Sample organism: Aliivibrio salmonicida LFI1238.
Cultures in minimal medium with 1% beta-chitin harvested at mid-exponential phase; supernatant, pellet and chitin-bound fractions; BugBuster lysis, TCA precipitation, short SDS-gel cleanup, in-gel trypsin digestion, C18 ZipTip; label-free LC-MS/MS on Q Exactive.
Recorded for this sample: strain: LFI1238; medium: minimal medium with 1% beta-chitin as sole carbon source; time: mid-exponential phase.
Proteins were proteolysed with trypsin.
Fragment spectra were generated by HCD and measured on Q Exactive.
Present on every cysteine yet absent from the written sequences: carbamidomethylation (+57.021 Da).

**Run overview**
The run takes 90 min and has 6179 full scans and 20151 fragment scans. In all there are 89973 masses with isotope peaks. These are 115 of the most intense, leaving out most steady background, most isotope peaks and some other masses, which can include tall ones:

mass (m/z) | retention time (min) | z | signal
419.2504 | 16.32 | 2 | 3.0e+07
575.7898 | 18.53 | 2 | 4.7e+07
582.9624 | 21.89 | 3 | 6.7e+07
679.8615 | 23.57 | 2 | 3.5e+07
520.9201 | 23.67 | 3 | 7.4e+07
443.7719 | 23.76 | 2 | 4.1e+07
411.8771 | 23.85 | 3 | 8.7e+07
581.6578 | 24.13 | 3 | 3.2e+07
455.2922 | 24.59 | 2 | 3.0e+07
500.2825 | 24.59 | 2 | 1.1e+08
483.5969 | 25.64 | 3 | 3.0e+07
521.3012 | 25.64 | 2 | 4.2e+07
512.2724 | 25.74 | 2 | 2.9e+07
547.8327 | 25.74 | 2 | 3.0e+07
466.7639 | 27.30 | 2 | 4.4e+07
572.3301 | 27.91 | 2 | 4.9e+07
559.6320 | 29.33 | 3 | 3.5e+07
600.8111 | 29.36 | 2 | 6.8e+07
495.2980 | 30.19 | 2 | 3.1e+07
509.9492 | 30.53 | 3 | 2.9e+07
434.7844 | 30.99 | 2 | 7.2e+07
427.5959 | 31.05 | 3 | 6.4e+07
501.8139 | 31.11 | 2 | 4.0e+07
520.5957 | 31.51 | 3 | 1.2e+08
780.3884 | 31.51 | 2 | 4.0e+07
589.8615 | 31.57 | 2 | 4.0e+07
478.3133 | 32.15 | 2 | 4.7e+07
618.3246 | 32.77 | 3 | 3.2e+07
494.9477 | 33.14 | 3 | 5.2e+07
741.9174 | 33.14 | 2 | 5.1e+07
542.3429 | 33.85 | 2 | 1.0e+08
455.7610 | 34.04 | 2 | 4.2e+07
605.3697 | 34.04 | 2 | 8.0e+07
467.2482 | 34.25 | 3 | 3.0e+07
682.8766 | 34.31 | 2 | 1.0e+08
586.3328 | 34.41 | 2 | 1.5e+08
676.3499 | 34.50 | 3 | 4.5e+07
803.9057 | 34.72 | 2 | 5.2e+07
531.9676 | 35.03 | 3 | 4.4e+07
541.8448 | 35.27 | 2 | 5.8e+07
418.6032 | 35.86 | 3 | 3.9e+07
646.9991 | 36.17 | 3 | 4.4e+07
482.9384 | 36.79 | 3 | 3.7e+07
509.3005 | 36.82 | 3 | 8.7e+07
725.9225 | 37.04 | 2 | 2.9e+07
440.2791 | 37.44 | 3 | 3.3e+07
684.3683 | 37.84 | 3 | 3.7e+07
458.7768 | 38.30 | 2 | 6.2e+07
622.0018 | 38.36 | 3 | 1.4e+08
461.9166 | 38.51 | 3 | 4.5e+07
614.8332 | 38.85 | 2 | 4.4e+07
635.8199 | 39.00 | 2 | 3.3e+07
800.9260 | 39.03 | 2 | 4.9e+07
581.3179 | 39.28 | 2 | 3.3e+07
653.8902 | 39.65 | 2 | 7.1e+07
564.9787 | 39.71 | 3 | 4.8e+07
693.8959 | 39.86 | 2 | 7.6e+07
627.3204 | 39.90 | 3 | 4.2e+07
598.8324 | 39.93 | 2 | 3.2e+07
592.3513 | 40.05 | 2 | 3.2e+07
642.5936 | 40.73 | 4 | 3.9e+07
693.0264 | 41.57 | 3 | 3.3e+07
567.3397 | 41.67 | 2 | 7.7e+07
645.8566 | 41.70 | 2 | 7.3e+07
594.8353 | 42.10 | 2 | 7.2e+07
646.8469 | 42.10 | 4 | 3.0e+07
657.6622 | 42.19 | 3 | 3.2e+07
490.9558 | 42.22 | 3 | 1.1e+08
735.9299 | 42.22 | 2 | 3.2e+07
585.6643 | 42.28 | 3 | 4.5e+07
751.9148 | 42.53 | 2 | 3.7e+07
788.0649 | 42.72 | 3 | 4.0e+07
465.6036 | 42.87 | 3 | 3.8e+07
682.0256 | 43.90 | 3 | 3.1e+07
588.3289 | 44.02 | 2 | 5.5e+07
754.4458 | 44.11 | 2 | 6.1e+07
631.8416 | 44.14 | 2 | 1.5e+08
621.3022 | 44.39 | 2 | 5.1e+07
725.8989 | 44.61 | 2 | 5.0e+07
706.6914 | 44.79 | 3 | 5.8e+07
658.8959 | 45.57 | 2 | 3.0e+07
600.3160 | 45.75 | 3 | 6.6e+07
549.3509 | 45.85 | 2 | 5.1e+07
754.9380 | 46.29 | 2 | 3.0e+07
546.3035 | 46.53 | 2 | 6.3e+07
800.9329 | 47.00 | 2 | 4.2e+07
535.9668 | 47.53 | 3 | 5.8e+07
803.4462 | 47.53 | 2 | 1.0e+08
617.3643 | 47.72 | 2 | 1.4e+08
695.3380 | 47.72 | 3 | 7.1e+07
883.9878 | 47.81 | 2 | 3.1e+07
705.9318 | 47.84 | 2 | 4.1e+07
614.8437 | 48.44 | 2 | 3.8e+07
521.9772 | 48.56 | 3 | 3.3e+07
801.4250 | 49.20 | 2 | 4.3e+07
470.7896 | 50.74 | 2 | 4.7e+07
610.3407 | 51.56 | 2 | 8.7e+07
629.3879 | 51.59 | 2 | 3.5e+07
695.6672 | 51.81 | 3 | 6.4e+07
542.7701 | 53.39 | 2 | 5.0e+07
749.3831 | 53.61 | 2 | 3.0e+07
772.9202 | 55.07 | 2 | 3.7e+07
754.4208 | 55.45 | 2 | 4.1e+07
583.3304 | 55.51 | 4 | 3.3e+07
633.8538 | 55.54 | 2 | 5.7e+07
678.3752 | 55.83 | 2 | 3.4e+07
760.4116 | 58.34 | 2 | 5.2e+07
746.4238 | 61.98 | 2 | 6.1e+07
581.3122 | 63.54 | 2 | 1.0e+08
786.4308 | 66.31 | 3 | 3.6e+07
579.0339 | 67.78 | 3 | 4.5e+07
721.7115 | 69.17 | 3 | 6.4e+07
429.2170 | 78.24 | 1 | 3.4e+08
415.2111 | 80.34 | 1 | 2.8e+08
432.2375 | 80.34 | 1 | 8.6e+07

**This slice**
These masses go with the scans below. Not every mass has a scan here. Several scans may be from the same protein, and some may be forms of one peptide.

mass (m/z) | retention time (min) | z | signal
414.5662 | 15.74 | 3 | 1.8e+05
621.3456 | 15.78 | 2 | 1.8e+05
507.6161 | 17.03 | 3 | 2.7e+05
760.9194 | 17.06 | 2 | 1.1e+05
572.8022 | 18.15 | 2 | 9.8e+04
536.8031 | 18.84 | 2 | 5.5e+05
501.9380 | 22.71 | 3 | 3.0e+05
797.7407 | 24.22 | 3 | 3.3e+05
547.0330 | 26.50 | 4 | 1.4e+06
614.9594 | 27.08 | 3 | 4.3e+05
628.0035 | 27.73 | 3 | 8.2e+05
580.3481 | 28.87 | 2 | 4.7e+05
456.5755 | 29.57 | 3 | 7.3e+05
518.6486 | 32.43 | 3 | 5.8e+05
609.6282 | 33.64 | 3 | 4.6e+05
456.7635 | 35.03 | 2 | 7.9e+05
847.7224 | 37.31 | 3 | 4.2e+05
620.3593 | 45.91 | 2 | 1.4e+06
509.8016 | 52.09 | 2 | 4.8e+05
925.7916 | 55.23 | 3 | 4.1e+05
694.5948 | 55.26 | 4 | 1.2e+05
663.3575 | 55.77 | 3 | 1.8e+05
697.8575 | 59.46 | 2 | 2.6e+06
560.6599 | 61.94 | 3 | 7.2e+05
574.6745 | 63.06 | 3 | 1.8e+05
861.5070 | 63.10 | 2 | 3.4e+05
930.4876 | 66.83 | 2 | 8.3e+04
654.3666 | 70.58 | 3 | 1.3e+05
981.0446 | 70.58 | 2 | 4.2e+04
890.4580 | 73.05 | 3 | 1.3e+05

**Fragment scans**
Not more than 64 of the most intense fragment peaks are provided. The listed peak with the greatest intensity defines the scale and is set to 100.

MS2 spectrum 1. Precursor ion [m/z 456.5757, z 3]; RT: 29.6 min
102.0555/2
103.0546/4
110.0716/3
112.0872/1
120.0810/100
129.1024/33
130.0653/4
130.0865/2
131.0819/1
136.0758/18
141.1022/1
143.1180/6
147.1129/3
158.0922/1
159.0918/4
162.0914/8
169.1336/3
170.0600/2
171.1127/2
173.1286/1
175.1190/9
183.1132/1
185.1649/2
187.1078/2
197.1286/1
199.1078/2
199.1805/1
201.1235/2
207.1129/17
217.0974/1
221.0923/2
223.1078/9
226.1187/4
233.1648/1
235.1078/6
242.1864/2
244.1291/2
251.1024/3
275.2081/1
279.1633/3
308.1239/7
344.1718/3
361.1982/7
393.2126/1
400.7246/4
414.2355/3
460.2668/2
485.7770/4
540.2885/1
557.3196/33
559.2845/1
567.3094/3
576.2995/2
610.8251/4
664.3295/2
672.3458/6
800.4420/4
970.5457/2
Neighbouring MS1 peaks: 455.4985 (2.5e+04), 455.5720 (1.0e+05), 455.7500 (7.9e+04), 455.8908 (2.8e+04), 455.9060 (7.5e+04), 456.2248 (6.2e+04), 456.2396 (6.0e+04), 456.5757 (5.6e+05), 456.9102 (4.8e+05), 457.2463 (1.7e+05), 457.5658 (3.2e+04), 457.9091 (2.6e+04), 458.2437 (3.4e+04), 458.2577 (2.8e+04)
Possible peptides: {"FSYGIKDPVWR": "firm, 99%"}
Explained peaks: {"175.1190": "y1+", "361.1982": "y2+", "460.2668": "y3+", "557.3196": "y4+", "279.1633": "y4++", "672.3458": "y5+", "800.4420": "y6+", "400.7246": "y6++", "970.5457": "y8+", "485.7770": "y8++", "567.3094": "y9++", "610.8251": "y10++", "235.1078": "b2+", "158.0922": "y1-NH3+", "344.1718": "y2-NH3+", "540.2885": "y4-NH3+", "217.0974": "b2-H2O+", "207.1129": "a2+", "143.1180": "internal GI-CO", "169.1336": "internal PV-CO", "171.1127": "internal GI", "197.1286": "internal PV", "221.0923": "internal YG", "223.1078": "internal SY-CO", "242.1864": "internal IK", "244.1291": "internal KD", "251.1024": "internal SY", "308.1239": "internal SYG", "414.2355": "internal GIKD", "112.0872": "R-NH3 immonium", "120.0810": "F immonium", "136.0758": "Y immonium", "159.0918": "W immonium"}

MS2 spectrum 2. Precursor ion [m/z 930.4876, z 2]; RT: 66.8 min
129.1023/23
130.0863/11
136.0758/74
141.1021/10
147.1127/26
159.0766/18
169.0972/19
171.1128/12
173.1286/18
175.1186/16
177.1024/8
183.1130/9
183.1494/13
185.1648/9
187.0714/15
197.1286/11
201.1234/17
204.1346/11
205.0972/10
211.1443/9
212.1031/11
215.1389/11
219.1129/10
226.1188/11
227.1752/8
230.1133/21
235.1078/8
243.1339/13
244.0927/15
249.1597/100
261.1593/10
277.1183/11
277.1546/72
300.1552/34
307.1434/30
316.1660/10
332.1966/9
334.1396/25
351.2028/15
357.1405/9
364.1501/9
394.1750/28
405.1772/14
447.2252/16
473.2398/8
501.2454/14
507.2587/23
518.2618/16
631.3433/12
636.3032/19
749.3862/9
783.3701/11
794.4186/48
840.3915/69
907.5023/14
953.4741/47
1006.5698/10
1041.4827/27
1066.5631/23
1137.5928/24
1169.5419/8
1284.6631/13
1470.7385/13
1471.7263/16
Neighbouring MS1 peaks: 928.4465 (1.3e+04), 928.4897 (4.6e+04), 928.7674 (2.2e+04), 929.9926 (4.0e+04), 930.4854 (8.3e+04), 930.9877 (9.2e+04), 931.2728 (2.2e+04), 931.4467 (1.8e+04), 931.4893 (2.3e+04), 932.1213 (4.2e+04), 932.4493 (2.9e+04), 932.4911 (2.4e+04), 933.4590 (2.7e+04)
Possible peptides: {"LYLGEFAILGFELSCK": "firm, 99%"}
Explained peaks: {"147.1127": "y1+", "307.1434": "y2+", "394.1750": "y3+", "507.2587": "y4+", "636.3032": "y5+", "783.3701": "y6+", "840.3915": "y7+", "953.4741": "y8+", "1066.5631": "y9+", "1137.5928": "y10+", "1284.6631": "y11+", "1470.7385": "y13+", "277.1546": "b2+", "129.1023": "y1-H2O+", "130.0863": "y1-NH3+", "249.1597": "a2+", "171.1128": "internal LG", "173.1286": "internal LS-CO", "177.1024": "internal GF-CO", "183.1130": "internal LS-H2O", "187.0714": "internal GE", "201.1234": "internal LS", "205.0972": "internal GF", "215.1389": "internal EL-CO", "219.1129": "internal FA", "227.1752": "internal IL", "243.1339": "internal EL", "277.1183": "internal EF", "300.1552": "internal LGE", "332.1966": "internal FAI", "334.1396": "internal GEF", "405.1772": "internal GEFA", "447.2252": "internal LGEF", "136.0758": "Y immonium"}
Probable second peptide in the scan: TGAFSEFLVIPAFNAFK, 2+, precursor 929.99. Ions: b2+ 159.0766, b3+ 230.1133, y7+ 794.4186, y8+ 907.5023, y9+ 1006.5698

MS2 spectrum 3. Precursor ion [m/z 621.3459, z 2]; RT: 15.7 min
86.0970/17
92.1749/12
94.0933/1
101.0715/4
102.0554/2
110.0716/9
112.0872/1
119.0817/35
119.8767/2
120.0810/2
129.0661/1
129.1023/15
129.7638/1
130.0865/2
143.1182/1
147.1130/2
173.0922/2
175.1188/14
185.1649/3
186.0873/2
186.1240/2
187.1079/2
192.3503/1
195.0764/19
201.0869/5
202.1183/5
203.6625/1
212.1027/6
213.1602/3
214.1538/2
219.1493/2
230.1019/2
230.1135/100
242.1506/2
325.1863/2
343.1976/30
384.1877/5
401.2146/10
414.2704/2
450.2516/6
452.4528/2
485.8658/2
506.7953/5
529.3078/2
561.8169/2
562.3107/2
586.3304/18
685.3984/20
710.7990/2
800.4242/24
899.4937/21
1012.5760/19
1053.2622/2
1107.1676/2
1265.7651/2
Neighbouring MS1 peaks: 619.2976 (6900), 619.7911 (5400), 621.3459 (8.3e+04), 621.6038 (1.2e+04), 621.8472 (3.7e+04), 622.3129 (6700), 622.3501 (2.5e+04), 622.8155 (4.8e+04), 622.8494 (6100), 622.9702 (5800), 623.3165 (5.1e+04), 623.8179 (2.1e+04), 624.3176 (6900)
Possible peptides: {"TQLVDVGKPER": "firm, 99%"}
Explained peaks: {"175.1188": "y1+", "401.2146": "y3+", "529.3078": "y4+", "586.3304": "y5+", "685.3984": "y6+", "800.4242": "y7+", "899.4937": "y8+", "450.2516": "y8++", "1012.5760": "y9+", "506.7953": "y9++", "230.1135": "b2+", "343.1976": "b3+", "384.1877": "y3-NH3+", "561.8169": "y10-H2O++", "562.3107": "y10-NH3++", "212.1027": "b2-H2O+", "325.1863": "b3-H2O+", "202.1183": "a2+", "185.1649": "internal LV-CO", "186.1240": "internal GK", "213.1602": "internal LV", "214.1538": "internal QL-CO", "242.1506": "internal QL", "86.0970": "L/I immonium", "101.0715": "Q immonium", "102.0554": "E immonium", "112.0872": "R-NH3 immonium"}

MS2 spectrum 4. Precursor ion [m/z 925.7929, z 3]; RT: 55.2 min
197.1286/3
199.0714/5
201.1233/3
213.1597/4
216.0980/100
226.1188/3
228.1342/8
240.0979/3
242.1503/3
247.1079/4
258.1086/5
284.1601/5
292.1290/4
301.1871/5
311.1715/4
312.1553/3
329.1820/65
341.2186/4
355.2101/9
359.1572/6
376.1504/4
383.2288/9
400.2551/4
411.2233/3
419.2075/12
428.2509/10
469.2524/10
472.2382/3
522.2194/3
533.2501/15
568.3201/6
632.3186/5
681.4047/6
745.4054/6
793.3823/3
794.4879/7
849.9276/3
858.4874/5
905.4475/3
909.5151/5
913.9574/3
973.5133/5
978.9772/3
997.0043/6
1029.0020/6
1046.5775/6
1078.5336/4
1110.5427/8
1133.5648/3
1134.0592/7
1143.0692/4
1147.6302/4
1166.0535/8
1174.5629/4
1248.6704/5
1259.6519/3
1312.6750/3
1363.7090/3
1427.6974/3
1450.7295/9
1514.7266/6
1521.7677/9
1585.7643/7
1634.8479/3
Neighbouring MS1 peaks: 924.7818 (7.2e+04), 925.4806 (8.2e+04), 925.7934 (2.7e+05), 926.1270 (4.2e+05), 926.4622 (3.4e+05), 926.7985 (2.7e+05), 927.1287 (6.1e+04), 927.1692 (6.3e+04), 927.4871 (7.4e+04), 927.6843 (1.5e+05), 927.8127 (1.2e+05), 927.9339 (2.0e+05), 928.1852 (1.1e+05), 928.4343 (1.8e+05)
Possible peptides: {"TNLVQYTEQLASDTTHDILVNPM[Oxidation]R": "firm, 99%"}
Explained peaks: {"419.2075": "y3+", "533.2501": "y4+", "632.3186": "y5+", "745.4054": "y6+", "858.4874": "y7+", "973.5133": "y8+", "1312.6750": "y11+", "1427.6974": "y12+", "1514.7266": "y13+", "1585.7643": "y14+", "793.3823": "y14++", "849.9276": "y15++", "913.9574": "y16++", "1029.0020": "y18++", "1110.5427": "y19++", "1174.5629": "y20++", "216.0980": "b2+", "329.1820": "b3+", "428.2509": "b4+", "355.2101": "y3-CH4SO+", "469.2524": "y4-CH4SO+", "568.3201": "y5-CH4SO+", "681.4047": "y6-CH4SO+", "794.4879": "y7-CH4SO+", "909.5151": "y8-CH4SO+", "1046.5775": "y9-CH4SO+", "1248.6704": "y11-CH4SO+", "1450.7295": "y13-CH4SO+", "1521.7677": "y14-CH4SO+", "1634.8479": "y15-CH4SO+", "905.4475": "y16-NH3++", "997.0043": "y18-CH4SO++", "1078.5336": "y19-CH4SO++", "1166.0535": "y20-NH3++", "199.0714": "b2-NH3+", "311.1715": "b3-H2O+", "312.1553": "b3-NH3+", "411.2233": "b4-NH3+", "301.1871": "a3+", "400.2551": "a4+", "213.1597": "internal LV", "228.1342": "internal NL", "240.0979": "internal EQ-H2O", "242.1503": "internal QL", "258.1086": "internal EQ", "292.1290": "internal QY", "341.2186": "internal LVQ", "359.1572": "internal TEQ", "472.2382": "internal TEQL", "522.2194": "internal QYTE"}

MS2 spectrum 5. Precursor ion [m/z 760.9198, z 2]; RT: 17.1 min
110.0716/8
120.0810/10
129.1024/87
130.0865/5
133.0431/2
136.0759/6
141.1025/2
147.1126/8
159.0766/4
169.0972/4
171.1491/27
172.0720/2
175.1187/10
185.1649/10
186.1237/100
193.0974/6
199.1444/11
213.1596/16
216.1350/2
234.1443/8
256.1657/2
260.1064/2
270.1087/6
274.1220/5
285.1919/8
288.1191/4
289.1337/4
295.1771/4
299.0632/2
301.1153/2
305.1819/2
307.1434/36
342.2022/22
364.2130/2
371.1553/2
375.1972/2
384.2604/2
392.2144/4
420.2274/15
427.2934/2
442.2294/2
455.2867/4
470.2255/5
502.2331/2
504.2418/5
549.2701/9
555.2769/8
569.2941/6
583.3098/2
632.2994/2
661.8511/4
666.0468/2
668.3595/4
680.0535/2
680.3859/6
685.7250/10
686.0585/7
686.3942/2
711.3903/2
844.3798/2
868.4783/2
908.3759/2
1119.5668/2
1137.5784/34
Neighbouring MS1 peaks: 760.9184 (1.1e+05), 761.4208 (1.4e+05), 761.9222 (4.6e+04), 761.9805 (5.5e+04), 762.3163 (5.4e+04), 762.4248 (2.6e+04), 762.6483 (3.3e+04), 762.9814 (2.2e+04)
Possible peptides: {"VVGKPGDTVIYSASK": "firm, 99%"}
Explained peaks: {"147.1126": "y1+", "234.1443": "y2+", "305.1819": "y3+", "392.2144": "y4+", "555.2769": "y5+", "668.3595": "y6+", "868.4783": "y8+", "1137.5784": "y11+", "569.2941": "y11++", "661.8511": "y13++", "711.3903": "y14++", "199.1444": "b2+", "256.1657": "b3+", "384.2604": "b4+", "129.1024": "y1-H2O+", "130.0865": "y1-NH3+", "216.1350": "y2-H2O+", "1119.5668": "y11-H2O+", "171.1491": "a2+", "270.1087": "internal PGD", "285.1919": "internal VGK", "371.1553": "internal PGDT", "470.2255": "internal PGDTV", "583.3098": "internal PGDTVI", "136.0759": "Y immonium"}

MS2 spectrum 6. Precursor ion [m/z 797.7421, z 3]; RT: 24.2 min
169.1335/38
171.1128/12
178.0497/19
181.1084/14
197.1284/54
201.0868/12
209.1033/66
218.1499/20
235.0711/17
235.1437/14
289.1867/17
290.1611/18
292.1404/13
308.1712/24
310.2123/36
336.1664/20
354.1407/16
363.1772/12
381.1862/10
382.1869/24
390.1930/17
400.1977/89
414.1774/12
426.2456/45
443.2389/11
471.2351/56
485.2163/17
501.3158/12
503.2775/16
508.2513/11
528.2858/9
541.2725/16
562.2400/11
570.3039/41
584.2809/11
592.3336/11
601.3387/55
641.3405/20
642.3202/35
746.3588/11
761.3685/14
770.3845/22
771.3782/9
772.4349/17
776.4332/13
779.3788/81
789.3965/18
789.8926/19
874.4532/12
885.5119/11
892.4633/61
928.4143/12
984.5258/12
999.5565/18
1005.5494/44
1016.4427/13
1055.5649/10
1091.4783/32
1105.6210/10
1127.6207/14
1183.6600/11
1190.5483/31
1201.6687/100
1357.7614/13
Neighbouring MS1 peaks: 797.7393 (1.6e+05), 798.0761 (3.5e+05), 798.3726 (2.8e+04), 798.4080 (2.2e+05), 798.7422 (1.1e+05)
Possible peptides: {"VACAIQENVCNTDPLKVRFR via the M+1 peak": "speculative, 20%", "KACKIIVGLM[Oxidation]VASLAGCSM[Oxidation]GHR": "speculative, 20%", "none of these": "tentative, 60%"}
Different peptides fit this precursor.
Explained peaks (top candidate): {"289.1867": "y4++", "874.4532": "y14++", "171.1128": "b2+"}
Probable second peptide in the scan: EMAHQNIGVDVLNR, 2+, precursor 798.40. Ions: y4+ 501.3158, y7+ 772.4349, y8+ 885.5119, y9+ 999.5565, y10+ 1127.6207

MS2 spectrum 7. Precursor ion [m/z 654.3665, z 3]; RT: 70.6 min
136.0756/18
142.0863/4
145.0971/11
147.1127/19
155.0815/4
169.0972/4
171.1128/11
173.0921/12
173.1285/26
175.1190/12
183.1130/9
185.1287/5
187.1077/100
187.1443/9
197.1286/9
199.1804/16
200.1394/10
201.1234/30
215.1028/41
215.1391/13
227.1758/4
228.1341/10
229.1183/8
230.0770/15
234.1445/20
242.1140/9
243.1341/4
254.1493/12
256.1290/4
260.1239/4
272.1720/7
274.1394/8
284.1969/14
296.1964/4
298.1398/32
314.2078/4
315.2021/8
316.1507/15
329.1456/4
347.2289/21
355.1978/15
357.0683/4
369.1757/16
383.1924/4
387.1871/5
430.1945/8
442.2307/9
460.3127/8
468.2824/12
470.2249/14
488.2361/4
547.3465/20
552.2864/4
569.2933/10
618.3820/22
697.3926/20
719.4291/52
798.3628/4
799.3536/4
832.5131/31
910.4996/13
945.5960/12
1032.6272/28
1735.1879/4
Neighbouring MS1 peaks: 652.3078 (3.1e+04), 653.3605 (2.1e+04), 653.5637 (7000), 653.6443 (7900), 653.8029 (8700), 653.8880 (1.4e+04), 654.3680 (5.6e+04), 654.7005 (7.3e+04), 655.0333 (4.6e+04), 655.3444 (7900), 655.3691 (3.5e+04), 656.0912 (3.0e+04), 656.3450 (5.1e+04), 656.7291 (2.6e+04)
Possible peptides: {"DVTATVDNISLITASILSK": "firm, 99%"}
Explained peaks: {"147.1127": "y1+", "234.1445": "y2+", "347.2289": "y3+", "460.3127": "y4+", "547.3465": "y5+", "618.3820": "y6+", "719.4291": "y7+", "832.5131": "y8+", "945.5960": "y9+", "1032.6272": "y10+", "215.1028": "b2+", "316.1507": "b3+", "387.1871": "b4+", "488.2361": "b5+", "298.1398": "b3-H2O+", "369.1757": "b4-H2O+", "470.2249": "b5-H2O+", "569.2933": "b6-H2O+", "798.3628": "b8-H2O+", "799.3536": "b8-NH3+", "187.1077": "a2+", "145.0971": "internal TA-CO", "155.0815": "internal TA-H2O", "173.0921": "internal TA", "173.1285": "internal VT-CO", "183.1130": "internal VT-H2O", "187.1443": "internal IT-CO", "197.1286": "internal IT-H2O", "199.1804": "internal LI-CO", "200.1394": "internal NI-CO", "201.1234": "internal VT", "215.1391": "internal IT", "227.1758": "internal LI", "228.1341": "internal NI", "230.0770": "internal DN", "242.1140": "internal TAS-H2O", "256.1290": "internal TAT-H2O", "260.1239": "internal TAS", "274.1394": "internal TAT", "296.1964": "internal ISL-H2O", "314.2078": "internal ISL", "329.1456": "internal VDN", "430.1945": "internal TVDN", "442.2307": "internal VDNI"}

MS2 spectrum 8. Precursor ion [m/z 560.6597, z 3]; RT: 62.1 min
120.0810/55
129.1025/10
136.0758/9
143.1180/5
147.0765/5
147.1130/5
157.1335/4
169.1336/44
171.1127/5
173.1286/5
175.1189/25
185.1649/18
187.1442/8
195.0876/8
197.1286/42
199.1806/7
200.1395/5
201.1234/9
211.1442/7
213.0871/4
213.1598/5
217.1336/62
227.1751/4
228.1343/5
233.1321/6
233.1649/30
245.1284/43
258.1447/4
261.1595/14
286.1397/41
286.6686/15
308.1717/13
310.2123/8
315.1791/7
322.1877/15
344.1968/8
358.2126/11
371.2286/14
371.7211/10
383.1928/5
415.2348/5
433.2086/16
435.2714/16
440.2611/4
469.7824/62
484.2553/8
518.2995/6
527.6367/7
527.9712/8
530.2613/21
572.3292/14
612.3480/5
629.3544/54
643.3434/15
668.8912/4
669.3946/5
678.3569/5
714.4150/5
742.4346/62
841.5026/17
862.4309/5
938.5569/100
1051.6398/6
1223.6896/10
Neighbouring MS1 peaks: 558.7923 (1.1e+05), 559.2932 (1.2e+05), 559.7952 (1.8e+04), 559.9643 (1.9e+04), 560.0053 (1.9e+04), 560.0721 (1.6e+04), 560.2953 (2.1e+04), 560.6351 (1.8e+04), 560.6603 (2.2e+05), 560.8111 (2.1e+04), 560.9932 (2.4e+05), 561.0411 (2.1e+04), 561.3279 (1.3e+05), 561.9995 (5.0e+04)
Possible peptides: {"VPFLGDIPVLGHLFR": "firm, 99%"}
Explained peaks: {"175.1189": "y1+", "322.1877": "y2+", "435.2714": "y3+", "572.3292": "y4+", "286.6686": "y4++", "629.3544": "y5+", "315.1791": "y5++", "742.4346": "y6+", "371.7211": "y6++", "841.5026": "y7+", "938.5569": "y8+", "469.7824": "y8++", "1051.6398": "y9+", "1223.6896": "y11+", "612.3480": "y11++", "668.8912": "y12++", "527.6367": "y14+++", "197.1286": "b2+", "344.1968": "b3+", "169.1336": "a2+", "143.1180": "internal LG-CO", "171.1127": "internal LG", "185.1649": "internal VL-CO", "195.0876": "internal GH", "211.1442": "internal IP", "213.1598": "internal VL", "217.1336": "internal PF-CO", "233.1649": "internal FL-CO", "245.1284": "internal PF", "261.1595": "internal FL", "286.1397": "internal LGD", "308.1717": "internal LGH", "310.2123": "internal IPV", "358.2126": "internal PFL", "383.1928": "internal GDIP", "415.2348": "internal PFLG", "433.2086": "internal FLGD", "530.2613": "internal PFLGD", "643.3434": "internal PFLGDI", "120.0810": "F immonium", "527.9712": "y14+++ isotope", "669.3946": "y12++ isotope"}

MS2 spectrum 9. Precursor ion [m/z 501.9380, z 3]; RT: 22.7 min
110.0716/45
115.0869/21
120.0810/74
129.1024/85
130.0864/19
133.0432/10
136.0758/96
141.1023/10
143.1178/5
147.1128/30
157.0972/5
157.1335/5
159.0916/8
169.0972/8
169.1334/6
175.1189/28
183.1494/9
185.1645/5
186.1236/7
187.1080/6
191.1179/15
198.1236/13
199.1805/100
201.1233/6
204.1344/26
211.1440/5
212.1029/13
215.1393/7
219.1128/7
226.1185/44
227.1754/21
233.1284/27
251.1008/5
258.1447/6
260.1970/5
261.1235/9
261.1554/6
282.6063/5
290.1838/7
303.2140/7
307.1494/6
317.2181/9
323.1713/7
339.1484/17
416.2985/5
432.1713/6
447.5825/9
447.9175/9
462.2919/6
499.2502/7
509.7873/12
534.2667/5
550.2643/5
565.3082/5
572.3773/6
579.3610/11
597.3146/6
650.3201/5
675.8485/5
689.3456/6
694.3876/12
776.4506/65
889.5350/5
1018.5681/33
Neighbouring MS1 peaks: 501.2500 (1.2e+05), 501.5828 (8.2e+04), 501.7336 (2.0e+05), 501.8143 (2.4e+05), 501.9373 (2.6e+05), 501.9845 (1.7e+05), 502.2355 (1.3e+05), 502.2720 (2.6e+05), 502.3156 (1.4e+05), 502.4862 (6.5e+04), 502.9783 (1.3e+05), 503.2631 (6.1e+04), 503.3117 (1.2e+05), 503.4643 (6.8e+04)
Possible peptides: {"YPPQPNIDYIKR": "firm, 99%"}
Explained peaks: {"175.1189": "y1+", "303.2140": "y2+", "416.2985": "y3+", "579.3610": "y4+", "290.1838": "y4++", "694.3876": "y5+", "1018.5681": "y8+", "509.7873": "y8++", "447.5825": "y11+++", "261.1235": "b2+", "565.3082": "y9-NH3++", "233.1284": "a2+", "323.1713": "internal PPQ", "534.2667": "internal PPQPN", "136.0758": "Y immonium", "447.9175": "y11+++ isotope"}

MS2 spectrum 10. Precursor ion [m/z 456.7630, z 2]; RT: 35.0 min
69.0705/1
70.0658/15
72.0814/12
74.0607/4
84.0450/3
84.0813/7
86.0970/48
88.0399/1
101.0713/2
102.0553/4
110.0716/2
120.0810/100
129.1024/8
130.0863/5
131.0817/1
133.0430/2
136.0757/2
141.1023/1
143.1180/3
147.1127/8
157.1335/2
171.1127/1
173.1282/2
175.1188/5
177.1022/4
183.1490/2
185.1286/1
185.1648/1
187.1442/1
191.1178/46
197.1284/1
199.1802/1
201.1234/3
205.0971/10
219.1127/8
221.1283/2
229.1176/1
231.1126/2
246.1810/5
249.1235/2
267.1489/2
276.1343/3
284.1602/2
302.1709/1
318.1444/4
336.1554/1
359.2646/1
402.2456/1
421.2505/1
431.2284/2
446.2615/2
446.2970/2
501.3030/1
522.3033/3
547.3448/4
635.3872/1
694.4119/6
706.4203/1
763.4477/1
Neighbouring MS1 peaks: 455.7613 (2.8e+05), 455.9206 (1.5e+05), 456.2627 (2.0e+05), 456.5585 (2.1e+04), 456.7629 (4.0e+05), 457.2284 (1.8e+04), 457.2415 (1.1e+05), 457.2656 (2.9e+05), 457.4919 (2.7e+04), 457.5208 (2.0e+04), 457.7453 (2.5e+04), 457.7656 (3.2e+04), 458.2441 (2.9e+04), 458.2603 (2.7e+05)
Possible peptides: {"AFFTSLVK": "firm, 99%"}
Explained peaks: {"147.1127": "y1+", "246.1810": "y2+", "359.2646": "y3+", "446.2970": "y4+", "547.3448": "y5+", "694.4119": "y6+", "219.1127": "b2+", "129.1024": "y1-H2O+", "130.0863": "y1-NH3+", "191.1178": "a2+", "173.1282": "internal SL-CO", "201.1234": "internal SL", "221.1283": "internal FT-CO", "231.1126": "internal FT-H2O", "249.1235": "internal FT", "284.1602": "internal TSL-H2O", "302.1709": "internal TSL", "318.1444": "internal FTS-H2O", "336.1554": "internal FTS", "72.0814": "V immonium", "74.0607": "T immonium", "84.0813": "K-NH3 immonium", "86.0970": "L/I immonium", "120.0810": "F immonium"}

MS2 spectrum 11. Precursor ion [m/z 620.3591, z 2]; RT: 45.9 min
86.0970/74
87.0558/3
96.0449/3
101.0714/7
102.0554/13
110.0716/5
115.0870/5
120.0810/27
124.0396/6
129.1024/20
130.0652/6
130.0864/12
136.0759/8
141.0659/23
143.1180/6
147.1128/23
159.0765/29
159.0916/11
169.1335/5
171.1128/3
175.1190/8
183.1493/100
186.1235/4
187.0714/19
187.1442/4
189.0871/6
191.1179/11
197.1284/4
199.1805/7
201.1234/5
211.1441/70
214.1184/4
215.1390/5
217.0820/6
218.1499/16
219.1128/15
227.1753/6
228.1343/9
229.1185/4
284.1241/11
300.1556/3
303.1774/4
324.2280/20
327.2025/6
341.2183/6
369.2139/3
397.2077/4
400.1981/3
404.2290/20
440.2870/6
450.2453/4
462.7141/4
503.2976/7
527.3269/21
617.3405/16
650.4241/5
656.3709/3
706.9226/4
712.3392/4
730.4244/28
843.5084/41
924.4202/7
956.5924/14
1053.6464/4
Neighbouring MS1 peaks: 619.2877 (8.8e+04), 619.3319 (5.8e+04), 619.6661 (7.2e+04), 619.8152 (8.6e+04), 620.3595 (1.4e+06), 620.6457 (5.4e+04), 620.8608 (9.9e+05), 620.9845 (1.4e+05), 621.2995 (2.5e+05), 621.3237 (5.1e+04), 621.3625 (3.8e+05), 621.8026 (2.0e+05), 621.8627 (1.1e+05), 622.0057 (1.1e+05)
Possible peptides: {"GEPLLLNVWAK": "firm, 99%"}
Explained peaks: {"147.1128": "y1+", "218.1499": "y2+", "404.2290": "y3+", "503.2976": "y4+", "617.3405": "y5+", "730.4244": "y6+", "843.5084": "y7+", "956.5924": "y8+", "1053.6464": "y9+", "527.3269": "y9++", "187.0714": "b2+", "284.1241": "b3+", "397.2077": "b4+", "129.1024": "y1-H2O+", "130.0864": "y1-NH3+", "201.1234": "y2-NH3+", "159.0765": "a2+", "369.2139": "a4+", "183.1493": "internal PL-CO", "186.1235": "internal NV-CO", "199.1805": "internal LL-CO", "211.1441": "internal PL", "214.1184": "internal NV", "227.1753": "internal LL", "228.1343": "internal LN", "324.2280": "internal PLL", "327.2025": "internal LNV", "341.2183": "internal LLN", "400.1981": "internal NVW", "440.2870": "internal LLNV", "650.4241": "internal PLLLNV", "86.0970": "L/I immonium", "87.0558": "N immonium", "102.0554": "E immonium", "159.0916": "W immonium"}

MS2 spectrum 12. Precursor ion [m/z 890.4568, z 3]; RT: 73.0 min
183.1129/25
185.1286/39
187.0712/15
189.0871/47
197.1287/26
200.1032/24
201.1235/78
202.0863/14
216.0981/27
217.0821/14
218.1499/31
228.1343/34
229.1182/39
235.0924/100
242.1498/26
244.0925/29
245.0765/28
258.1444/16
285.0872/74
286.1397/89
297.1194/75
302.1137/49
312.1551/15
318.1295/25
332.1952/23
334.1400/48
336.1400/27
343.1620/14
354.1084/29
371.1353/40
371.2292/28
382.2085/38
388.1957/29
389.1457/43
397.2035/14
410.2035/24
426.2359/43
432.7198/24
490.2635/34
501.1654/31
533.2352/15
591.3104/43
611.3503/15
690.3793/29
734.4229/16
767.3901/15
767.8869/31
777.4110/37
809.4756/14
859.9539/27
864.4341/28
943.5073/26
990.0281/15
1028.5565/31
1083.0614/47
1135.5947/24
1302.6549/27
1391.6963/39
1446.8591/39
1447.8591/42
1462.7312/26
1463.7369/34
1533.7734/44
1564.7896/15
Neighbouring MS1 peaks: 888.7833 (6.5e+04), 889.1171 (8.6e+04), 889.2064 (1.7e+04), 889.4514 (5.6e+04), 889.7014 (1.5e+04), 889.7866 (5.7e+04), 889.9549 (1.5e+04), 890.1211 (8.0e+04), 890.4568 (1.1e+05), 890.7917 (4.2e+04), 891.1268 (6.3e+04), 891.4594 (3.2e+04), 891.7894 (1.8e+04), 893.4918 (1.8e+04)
Possible peptides: {"GLDIGLSPQDLQHTLVAQFADITSE via the M+1 peak": "tentative, 60%", "none of these": "tentative, 40%"}
Explained peaks: {"235.0924": "y2+", "336.1400": "y3+", "286.1397": "b3+", "217.0821": "y2-H2O+", "318.1295": "y3-H2O+", "864.4341": "b9-NH3+", "258.1444": "a3+"}

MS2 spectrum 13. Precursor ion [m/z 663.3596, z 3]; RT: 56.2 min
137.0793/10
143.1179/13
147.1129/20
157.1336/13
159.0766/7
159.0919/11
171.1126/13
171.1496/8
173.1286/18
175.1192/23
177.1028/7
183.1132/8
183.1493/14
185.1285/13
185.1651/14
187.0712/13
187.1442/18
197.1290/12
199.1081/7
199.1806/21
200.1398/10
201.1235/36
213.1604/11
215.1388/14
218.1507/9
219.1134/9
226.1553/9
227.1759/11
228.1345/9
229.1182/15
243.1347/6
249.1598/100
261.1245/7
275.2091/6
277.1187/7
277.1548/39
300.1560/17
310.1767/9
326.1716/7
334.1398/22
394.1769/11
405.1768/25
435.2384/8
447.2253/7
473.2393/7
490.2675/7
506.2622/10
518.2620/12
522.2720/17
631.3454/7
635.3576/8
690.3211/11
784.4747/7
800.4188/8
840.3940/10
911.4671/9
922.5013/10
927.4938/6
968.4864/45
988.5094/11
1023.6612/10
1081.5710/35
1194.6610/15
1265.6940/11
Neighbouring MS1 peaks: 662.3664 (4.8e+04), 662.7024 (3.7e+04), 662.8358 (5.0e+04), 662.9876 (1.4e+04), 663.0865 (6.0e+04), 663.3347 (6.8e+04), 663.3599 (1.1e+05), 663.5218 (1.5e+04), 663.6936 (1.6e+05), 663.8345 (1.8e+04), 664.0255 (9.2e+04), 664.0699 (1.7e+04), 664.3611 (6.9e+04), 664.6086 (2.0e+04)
Possible peptides: no peptide assigned

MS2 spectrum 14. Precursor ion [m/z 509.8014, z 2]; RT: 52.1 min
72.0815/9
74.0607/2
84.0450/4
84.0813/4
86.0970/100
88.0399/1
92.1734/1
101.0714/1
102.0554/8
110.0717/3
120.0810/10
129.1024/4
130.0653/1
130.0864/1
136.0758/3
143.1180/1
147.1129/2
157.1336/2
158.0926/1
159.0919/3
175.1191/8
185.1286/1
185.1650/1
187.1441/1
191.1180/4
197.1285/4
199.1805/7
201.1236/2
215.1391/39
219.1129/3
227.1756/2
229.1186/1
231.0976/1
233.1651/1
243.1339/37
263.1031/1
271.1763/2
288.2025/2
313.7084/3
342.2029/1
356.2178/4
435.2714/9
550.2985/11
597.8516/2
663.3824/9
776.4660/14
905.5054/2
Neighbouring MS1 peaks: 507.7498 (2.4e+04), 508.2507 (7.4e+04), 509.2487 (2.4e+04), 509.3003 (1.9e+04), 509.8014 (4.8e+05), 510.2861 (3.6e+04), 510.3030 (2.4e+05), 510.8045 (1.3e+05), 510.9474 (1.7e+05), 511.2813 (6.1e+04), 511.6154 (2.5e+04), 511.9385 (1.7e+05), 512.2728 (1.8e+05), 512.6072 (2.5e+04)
Possible peptides: {"LELIDFIR": "firm, 99%"}
Explained peaks: {"175.1191": "y1+", "288.2025": "y2+", "435.2714": "y3+", "550.2985": "y4+", "663.3824": "y5+", "776.4660": "y6+", "905.5054": "y7+", "243.1339": "b2+", "356.2178": "b3+", "158.0926": "y1-NH3+", "271.1763": "y2-NH3+", "215.1391": "a2+", "199.1805": "internal LI-CO", "201.1236": "internal ID-CO", "227.1756": "internal LI", "229.1186": "internal ID", "263.1031": "internal DF", "342.2029": "internal LID", "84.0450": "E-H2O immonium", "86.0970": "L/I immonium", "88.0399": "D immonium", "102.0554": "E immonium", "120.0810": "F immonium"}

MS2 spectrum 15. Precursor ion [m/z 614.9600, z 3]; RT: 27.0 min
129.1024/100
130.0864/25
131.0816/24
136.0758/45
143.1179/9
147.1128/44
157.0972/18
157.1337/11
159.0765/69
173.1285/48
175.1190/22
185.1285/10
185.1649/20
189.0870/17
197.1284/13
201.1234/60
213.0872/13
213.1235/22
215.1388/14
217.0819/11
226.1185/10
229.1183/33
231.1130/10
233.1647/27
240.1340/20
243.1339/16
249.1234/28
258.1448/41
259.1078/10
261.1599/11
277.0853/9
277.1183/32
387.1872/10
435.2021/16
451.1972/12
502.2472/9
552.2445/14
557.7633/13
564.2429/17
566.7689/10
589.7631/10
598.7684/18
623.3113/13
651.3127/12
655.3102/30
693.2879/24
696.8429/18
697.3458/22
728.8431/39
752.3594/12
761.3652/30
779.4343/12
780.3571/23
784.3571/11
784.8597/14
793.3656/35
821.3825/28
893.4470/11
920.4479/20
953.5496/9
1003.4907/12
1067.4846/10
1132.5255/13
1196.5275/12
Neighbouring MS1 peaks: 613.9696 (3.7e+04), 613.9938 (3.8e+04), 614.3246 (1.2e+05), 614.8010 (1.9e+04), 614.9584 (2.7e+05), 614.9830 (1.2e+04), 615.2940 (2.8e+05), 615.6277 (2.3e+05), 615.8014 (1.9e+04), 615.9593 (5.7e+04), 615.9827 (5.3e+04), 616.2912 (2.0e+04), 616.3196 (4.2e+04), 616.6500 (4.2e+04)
Possible peptides: {"TGVEFIEM[Oxidation]VKEECQK": "firm, 99%"}
Explained peaks: {"147.1128": "y1+", "435.2021": "y3+", "564.2429": "y4+", "693.2879": "y5+", "821.3825": "y6+", "920.4479": "y7+", "1067.4846": "y8+", "1196.5275": "y9+", "598.7684": "y9++", "655.3102": "y10++", "728.8431": "y11++", "793.3656": "y12++", "159.0765": "b2+", "258.1448": "b3+", "387.1872": "b4+", "784.8597": "b13++", "129.1024": "y1-H2O+", "130.0864": "y1-NH3+", "1003.4907": "y8-CH4SO+", "1132.5255": "y9-CH4SO+", "566.7689": "y9-CH4SO++", "589.7631": "y9-H2O++", "623.3113": "y10-CH4SO++", "696.8429": "y11-CH4SO++", "761.3652": "y12-CH4SO++", "784.3571": "y12-H2O++", "240.1340": "b3-H2O+", "131.0816": "a2+", "697.3458": "y11-CH4SO++ isotope"}

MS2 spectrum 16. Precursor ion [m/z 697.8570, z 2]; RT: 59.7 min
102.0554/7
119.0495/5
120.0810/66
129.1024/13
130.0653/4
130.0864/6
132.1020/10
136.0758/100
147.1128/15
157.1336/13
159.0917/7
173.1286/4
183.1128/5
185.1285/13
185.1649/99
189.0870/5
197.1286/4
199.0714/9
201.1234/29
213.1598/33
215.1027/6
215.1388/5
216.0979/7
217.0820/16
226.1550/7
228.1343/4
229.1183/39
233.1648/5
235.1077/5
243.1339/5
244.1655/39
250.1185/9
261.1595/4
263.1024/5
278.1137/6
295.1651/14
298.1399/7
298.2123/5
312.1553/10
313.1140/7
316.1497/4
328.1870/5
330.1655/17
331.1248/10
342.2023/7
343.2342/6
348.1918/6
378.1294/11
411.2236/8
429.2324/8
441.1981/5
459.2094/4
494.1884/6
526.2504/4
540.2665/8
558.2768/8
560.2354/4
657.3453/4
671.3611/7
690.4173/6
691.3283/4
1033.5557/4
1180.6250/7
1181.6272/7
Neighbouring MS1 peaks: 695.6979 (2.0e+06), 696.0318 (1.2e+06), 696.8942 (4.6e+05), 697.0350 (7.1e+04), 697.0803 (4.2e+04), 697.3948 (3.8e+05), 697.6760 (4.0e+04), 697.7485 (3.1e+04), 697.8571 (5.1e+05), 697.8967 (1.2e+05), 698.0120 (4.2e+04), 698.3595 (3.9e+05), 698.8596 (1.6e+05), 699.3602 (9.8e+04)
Possible peptides: {"VEISELVDTNYL": "firm, 99%"}
Explained peaks: {"132.1020": "y1+", "295.1651": "y2+", "229.1183": "b2+", "342.2023": "b3+", "429.2324": "b4+", "558.2768": "b5+", "671.3611": "b6+", "411.2236": "b4-H2O+", "540.2665": "b5-H2O+", "201.1234": "a2+", "298.1399": "internal VDT-H2O", "312.1553": "internal EIS-H2O", "313.1140": "internal DTN-H2O", "316.1497": "internal VDT", "328.1870": "internal LVD", "330.1655": "internal EIS", "331.1248": "internal DTN", "459.2094": "internal EISE", "494.1884": "internal DTNY", "102.0554": "E immonium", "136.0758": "Y immonium"}

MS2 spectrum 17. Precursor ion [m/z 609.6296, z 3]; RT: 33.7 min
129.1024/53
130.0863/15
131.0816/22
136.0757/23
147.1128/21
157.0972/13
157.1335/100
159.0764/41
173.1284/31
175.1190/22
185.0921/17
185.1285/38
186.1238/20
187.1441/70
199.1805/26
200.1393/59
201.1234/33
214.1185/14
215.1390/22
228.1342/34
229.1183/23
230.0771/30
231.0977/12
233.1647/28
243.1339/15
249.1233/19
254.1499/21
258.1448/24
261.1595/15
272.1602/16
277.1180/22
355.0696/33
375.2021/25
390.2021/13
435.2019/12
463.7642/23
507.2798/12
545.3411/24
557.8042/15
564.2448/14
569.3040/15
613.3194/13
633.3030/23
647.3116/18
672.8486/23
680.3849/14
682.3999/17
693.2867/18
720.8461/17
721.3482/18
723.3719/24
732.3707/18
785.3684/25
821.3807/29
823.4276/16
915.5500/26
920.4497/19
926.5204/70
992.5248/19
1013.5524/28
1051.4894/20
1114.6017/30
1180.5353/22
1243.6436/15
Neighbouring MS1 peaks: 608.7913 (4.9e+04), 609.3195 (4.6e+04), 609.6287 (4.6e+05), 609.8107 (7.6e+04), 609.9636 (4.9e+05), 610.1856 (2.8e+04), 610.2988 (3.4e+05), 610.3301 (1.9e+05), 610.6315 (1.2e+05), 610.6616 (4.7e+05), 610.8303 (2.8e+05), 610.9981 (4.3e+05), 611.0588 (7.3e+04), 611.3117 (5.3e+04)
Against scan 15, this peptide measures about 15.99 Da lighter. Shared peaks include that scan's b2+, b3+, y1+, y3+, y4+, y5+, y6+ and y7+. Moved by the same mass, divided by the ion's charge: that scan's y8+ to 1051.4894, y9+ to 1180.5353, y10++ to 647.3116, y11++ to 720.8461, y12++ to 785.3684.
Possible peptides: {"TGVEFIEMVKEECQK": "firm, 99%"}
Explained peaks: {"147.1128": "y1+", "435.2019": "y3+", "564.2448": "y4+", "693.2867": "y5+", "821.3807": "y6+", "920.4497": "y7+", "1051.4894": "y8+", "1180.5353": "y9+", "647.3116": "y10++", "720.8461": "y11++", "785.3684": "y12++", "159.0764": "b2+", "258.1448": "b3+", "129.1024": "y1-H2O+", "130.0863": "y1-NH3+", "131.0816": "a2+", "721.3482": "y11++ isotope"}
Probable second peptide in the scan: NIFLVGPM[Oxidation]GAGK, 2+, precursor 610.33. Ions: b2+ 228.1342, b3+ 375.2021, y7+ 633.3030, y8+ 732.3707, y10+ 992.5248

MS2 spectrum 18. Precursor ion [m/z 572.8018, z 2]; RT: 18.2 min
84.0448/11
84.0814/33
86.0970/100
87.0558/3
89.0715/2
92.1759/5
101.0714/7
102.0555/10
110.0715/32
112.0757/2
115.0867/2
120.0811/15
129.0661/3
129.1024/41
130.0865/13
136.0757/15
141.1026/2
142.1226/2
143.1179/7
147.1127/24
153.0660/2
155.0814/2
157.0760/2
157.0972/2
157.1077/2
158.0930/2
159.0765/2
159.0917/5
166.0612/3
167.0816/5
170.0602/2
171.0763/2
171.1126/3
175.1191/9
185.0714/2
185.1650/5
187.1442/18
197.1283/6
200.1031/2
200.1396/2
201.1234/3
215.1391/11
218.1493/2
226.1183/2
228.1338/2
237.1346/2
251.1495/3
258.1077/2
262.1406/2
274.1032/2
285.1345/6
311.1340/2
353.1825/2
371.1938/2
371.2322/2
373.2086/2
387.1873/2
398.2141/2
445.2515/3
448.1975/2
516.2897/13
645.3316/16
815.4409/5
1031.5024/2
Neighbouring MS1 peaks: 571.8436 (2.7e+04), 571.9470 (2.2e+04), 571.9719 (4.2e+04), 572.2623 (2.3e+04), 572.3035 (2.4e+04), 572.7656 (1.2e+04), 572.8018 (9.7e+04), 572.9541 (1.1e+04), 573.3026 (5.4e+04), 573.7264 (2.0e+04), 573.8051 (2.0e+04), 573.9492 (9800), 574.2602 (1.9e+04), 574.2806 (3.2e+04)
Possible peptides: {"ITDGLEAGGGVR": "firm, 99%"}
Explained peaks: {"175.1191": "y1+", "445.2515": "y5+", "516.2897": "y6+", "645.3316": "y7+", "815.4409": "y9+", "1031.5024": "y11+", "215.1391": "b2+", "387.1873": "b4+", "157.1077": "y1-H2O+", "158.0930": "y1-NH3+", "371.1938": "y8-NH3++", "197.1283": "b2-H2O+", "187.1442": "a2+", "258.1077": "internal EAG", "274.1032": "internal TDG", "84.0448": "E-H2O immonium", "86.0970": "L/I immonium", "102.0555": "E immonium"}

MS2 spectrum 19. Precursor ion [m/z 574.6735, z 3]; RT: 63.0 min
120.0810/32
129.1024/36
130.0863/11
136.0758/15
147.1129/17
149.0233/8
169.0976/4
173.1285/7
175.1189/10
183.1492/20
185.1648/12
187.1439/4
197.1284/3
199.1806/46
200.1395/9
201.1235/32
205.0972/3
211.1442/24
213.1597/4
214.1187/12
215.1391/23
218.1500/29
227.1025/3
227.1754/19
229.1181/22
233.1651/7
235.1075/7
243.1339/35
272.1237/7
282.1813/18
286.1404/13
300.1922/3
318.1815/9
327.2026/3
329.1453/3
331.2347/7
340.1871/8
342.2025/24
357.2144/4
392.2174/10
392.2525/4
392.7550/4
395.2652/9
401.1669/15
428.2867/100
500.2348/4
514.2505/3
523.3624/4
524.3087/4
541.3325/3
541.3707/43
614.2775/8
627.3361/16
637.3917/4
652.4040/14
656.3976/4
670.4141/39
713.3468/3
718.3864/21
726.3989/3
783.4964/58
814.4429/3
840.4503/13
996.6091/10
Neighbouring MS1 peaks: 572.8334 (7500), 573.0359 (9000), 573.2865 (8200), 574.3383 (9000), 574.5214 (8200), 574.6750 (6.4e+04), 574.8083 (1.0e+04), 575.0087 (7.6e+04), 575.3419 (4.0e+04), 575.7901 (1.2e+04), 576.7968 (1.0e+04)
Possible peptides: {"IIDLGDVGGVLELPLAK": "firm, 99%"}
Explained peaks: {"147.1129": "y1+", "218.1500": "y2+", "331.2347": "y3+", "428.2867": "y4+", "541.3707": "y5+", "670.4141": "y6+", "783.4964": "y7+", "392.2525": "y7++", "996.6091": "y10+", "227.1754": "b2+", "342.2025": "b3+", "627.3361": "b6+", "726.3989": "b7+", "840.4503": "b9+", "129.1024": "y1-H2O+", "130.0863": "y1-NH3+", "200.1395": "y2-H2O+", "201.1235": "y2-NH3+", "652.4040": "y6-H2O+", "199.1806": "a2+", "183.1492": "internal LP-CO", "185.1648": "internal VL-CO", "211.1442": "internal LP", "213.1597": "internal VL", "214.1187": "internal VGG", "215.1391": "internal LE-CO", "229.1181": "internal ID", "243.1339": "internal LE", "272.1237": "internal GDV", "282.1813": "internal PLA", "286.1404": "internal DLG", "327.2026": "internal GGVL", "329.1453": "internal GDVG", "340.1871": "internal ELP", "395.2652": "internal LPLA", "401.1669": "internal DLGD", "392.7550": "y7++ isotope"}

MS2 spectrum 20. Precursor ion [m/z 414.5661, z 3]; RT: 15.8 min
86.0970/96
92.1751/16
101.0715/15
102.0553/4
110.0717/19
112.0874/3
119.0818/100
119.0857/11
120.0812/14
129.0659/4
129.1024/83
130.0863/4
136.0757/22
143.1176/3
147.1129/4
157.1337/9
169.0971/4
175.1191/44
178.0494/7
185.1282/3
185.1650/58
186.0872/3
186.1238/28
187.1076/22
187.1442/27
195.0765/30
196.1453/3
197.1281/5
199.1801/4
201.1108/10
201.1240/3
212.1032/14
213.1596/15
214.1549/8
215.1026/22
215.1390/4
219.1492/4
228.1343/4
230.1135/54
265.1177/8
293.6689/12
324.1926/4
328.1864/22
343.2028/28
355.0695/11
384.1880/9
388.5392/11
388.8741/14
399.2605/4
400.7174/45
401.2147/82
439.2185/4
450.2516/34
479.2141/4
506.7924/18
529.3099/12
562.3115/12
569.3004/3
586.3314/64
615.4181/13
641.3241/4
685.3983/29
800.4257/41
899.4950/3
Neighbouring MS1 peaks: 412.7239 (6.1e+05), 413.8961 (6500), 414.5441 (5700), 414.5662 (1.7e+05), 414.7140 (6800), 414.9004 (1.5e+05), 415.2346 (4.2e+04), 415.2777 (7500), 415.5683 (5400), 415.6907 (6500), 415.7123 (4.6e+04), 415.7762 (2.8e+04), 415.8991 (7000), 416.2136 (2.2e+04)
Same neutral mass as scan 3, at another charge and at about the same time. The peaks in common include that scan's y3+, y4+, y5+, y6+, y7+, y8+, y8++ and y9++.
Possible peptides: {"TQLVDVGKPER": "firm, 99%"}
Explained peaks: {"175.1191": "y1+", "401.2147": "y3+", "201.1108": "y3++", "529.3099": "y4+", "586.3314": "y5+", "293.6689": "y5++", "685.3983": "y6+", "800.4257": "y7+", "400.7174": "y7++", "899.4950": "y8+", "450.2516": "y8++", "506.7924": "y9++", "230.1135": "b2+", "384.1880": "y3-NH3+", "569.3004": "y5-NH3+", "562.3115": "y10-NH3++", "212.1032": "b2-H2O+", "185.1650": "internal LV-CO", "186.1238": "internal GK", "187.1076": "internal VD-CO", "213.1596": "internal LV", "215.1026": "internal VD", "328.1864": "internal LVD", "86.0970": "L/I immonium", "101.0715": "Q immonium", "102.0553": "E immonium", "112.0874": "R-NH3 immonium"}

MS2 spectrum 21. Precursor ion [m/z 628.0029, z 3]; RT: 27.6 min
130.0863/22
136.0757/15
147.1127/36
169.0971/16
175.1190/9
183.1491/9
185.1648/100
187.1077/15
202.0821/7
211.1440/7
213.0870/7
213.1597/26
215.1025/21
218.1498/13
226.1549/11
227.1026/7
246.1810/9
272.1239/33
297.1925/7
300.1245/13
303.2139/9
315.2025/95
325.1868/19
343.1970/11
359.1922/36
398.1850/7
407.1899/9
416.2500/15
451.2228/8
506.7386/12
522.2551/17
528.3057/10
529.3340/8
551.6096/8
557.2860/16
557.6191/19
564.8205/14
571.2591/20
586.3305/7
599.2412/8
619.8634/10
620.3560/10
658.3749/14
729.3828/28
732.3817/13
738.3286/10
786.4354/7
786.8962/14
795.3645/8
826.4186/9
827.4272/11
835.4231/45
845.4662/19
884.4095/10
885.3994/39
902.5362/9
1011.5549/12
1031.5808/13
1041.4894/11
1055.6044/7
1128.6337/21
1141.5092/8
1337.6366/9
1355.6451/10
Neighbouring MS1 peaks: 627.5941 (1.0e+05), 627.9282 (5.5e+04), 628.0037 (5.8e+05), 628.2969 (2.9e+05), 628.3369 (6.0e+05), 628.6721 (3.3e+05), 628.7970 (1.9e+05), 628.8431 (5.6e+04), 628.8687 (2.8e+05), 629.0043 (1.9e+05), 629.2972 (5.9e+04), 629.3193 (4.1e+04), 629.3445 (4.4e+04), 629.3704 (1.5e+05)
Possible peptides: {"EAGVAIIGQTGDLAPADKR": "speculative, 30%", "none of these": "fair, 70%"}
Explained peaks: {"175.1190": "y1+", "303.2139": "y2+", "586.3305": "y5+"}
Probable second peptide in the scan: VDGVFTDYPDK, 2+, precursor 628.30. Ions: y1+ 147.1127, b2+ 215.1025, b3+ 272.1239, y3+ 359.1922, y4+ 522.2551, y6+ 738.3286, y7+ 885.3994, y9+ 1041.4894

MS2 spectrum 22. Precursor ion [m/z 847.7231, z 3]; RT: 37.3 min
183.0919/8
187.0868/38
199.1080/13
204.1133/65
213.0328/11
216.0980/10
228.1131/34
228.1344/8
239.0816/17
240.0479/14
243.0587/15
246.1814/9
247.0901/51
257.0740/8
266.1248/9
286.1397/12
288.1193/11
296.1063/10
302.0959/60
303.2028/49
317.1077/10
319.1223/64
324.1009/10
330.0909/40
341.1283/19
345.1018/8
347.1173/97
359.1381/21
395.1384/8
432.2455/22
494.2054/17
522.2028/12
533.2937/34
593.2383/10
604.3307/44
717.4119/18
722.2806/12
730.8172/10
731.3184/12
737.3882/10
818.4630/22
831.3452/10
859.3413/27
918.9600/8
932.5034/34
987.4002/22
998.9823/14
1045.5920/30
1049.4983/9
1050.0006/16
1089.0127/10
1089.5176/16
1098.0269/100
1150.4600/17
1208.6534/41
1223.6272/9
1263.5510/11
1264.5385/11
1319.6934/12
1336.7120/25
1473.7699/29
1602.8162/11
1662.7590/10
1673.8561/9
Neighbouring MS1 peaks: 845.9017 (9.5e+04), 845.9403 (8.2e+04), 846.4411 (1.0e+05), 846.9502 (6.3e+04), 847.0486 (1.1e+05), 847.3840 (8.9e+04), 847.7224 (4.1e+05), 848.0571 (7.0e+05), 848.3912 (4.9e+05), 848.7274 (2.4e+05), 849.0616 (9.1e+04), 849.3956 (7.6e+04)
Possible peptides: {"WCPTCYAEHQYLNTLATEGVK": "firm, 99%"}
Explained peaks: {"246.1814": "y2+", "303.2028": "y3+", "432.2455": "y4+", "533.2937": "y5+", "604.3307": "y6+", "717.4119": "y7+", "818.4630": "y8+", "932.5034": "y9+", "1045.5920": "y10+", "1208.6534": "y11+", "1336.7120": "y12+", "1473.7699": "y13+", "737.3882": "y13++", "1602.8162": "y14+", "1673.8561": "y15+", "918.9600": "y16++", "998.9823": "y17++", "1049.4983": "y18++", "1098.0269": "y19++", "347.1173": "b2+", "1319.6934": "y12-NH3+", "1089.0127": "y19-H2O++", "1089.5176": "y19-NH3++", "319.1223": "a2+", "199.1080": "internal PT", "216.0980": "internal NT", "228.1344": "internal LN", "266.1248": "internal HQ", "286.1397": "internal EGV", "288.1193": "internal TEG", "296.1063": "internal CY-CO", "324.1009": "internal CY", "341.1283": "internal CPT-H2O", "359.1381": "internal CPT", "395.1384": "internal CYA", "522.2028": "internal PTCY", "593.2383": "internal PTCYA", "722.2806": "internal PTCYAE", "1050.0006": "y18++ isotope"}

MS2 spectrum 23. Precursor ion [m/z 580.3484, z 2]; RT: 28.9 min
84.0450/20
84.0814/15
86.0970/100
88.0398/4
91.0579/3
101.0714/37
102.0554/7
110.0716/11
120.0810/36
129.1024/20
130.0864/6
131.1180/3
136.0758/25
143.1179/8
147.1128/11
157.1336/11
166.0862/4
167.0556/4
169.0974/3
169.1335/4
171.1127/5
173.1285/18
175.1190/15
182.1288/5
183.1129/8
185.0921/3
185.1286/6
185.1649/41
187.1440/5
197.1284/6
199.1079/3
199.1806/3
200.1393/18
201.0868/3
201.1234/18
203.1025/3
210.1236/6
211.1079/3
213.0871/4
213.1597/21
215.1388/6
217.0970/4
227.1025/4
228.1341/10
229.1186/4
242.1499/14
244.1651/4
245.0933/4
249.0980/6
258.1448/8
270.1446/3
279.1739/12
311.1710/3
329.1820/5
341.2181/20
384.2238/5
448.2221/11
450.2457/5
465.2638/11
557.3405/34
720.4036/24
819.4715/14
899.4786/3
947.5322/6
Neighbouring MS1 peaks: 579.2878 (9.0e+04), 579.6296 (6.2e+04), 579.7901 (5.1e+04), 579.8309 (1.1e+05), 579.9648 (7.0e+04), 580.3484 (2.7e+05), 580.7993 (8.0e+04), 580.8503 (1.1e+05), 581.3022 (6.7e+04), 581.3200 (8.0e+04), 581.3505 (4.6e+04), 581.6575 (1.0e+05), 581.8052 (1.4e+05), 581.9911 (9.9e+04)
Possible peptides: {"VLQVYPATIR": "firm, 99%"}
Explained peaks: {"175.1190": "y1+", "557.3405": "y5+", "279.1739": "y5++", "720.4036": "y6+", "819.4715": "y7+", "947.5322": "y8+", "213.1597": "b2+", "341.2181": "b3+", "465.2638": "y8-H2O++", "185.1649": "a2+", "169.0974": "internal PA", "187.1440": "internal TI-CO", "197.1284": "internal TI-H2O", "200.1393": "internal QV-CO", "215.1388": "internal TI", "228.1341": "internal QV", "242.1499": "internal LQ", "270.1446": "internal PAT", "84.0450": "Q-NH3 immonium", "86.0970": "L/I immonium", "101.0714": "Q immonium", "136.0758": "Y immonium"}

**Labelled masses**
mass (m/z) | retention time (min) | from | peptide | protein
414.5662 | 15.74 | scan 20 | TQLVDVGKPER | lepB
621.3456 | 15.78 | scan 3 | TQLVDVGKPER | lepB
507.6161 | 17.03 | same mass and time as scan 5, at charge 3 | VVGKPGDTVIYSASK | lepB
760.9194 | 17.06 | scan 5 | VVGKPGDTVIYSASK | lepB
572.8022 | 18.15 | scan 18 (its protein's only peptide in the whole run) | ITDGLEAGGGVR | Exported protein (B6EJ64) (rests on one peptide)
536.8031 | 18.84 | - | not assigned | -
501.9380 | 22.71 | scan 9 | YPPQPNIDYIKR | lepB
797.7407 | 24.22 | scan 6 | VACAIQENVCNTDPLKVRFR via the M+1 peak (only a guess) | -
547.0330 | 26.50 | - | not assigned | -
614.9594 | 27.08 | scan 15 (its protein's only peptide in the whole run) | TGVEFIEM[Oxidation]VKEECQK | cyaY (rests on one peptide)
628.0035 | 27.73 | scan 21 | EAGVAIIGQTGDLAPADKR (only a guess) | deoA, if the peptide is right
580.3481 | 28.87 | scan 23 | VLQVYPATIR | mshD
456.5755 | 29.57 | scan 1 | FSYGIKDPVWR | lepB
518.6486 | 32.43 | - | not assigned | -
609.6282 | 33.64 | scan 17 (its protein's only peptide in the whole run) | TGVEFIEMVKEECQK | cyaY (rests on one peptide)
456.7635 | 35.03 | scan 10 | AFFTSLVK | mshD
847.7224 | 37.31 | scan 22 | WCPTCYAEHQYLNTLATEGVK | dsbE
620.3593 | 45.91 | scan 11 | GEPLLLNVWAK | dsbE
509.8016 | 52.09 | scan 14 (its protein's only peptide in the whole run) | LELIDFIR | tadZ (rests on one peptide)
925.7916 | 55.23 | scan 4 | TNLVQYTEQLASDTTHDILVNPM[Oxidation]R | lepB
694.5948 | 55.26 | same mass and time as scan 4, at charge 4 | TNLVQYTEQLASDTTHDILVNPM[Oxidation]R | lepB
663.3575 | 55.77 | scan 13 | not assigned | -
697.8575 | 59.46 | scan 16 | VEISELVDTNYL | DUF469 domain-containing protein (B6EK36)
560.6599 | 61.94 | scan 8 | VPFLGDIPVLGHLFR | mshD
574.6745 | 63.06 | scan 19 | IIDLGDVGGVLELPLAK | mshD
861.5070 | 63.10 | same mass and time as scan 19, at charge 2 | IIDLGDVGGVLELPLAK | mshD
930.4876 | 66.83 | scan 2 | LYLGEFAILGFELSCK | DUF469 domain-containing protein (B6EK36)
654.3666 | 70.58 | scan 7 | DVTATVDNISLITASILSK | deoA
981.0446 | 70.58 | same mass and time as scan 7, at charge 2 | DVTATVDNISLITASILSK | deoA
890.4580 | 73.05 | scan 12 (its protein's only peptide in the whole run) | GLDIGLSPQDLQHTLVAQFADITSE via the M+1 peak (uncertain) | Cys-tRNA(Pro)/Cys-tRNA(Cys) deacylase (B6EIK2), if the peptide is right (rests on one peptide)

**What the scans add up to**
- Scans 1, 3, 4, 5, 9 and 20: 5 peptides of Signal peptidase I (lepB, B6EKN0). These scans cover residues 107-128, 136-162 and 192-215 of its 300 residues.
- Scans 2 and 16: 2 peptides of DUF469 domain-containing protein (VSAL_I1301, B6EK36). These scans cover residues 17-32 and 101-112 of its 112 residues.
- Scans 8, 10, 19 and 23: 4 peptides of Type IV pilus, mannose-sensitive hemagglutinin D (MSHD) (mshD, B6EM73). These scans cover residues 84-91, 137-146, 438-454 and 489-503 of its 546 residues.
- Scans 11 and 22: 2 peptides of Thiol:disulfide interchange protein DsbE (Cytochrome c biogenesis protein CcmG) (dsbE, B6EJ33). These scans cover residues 66-97 of its 182 residues.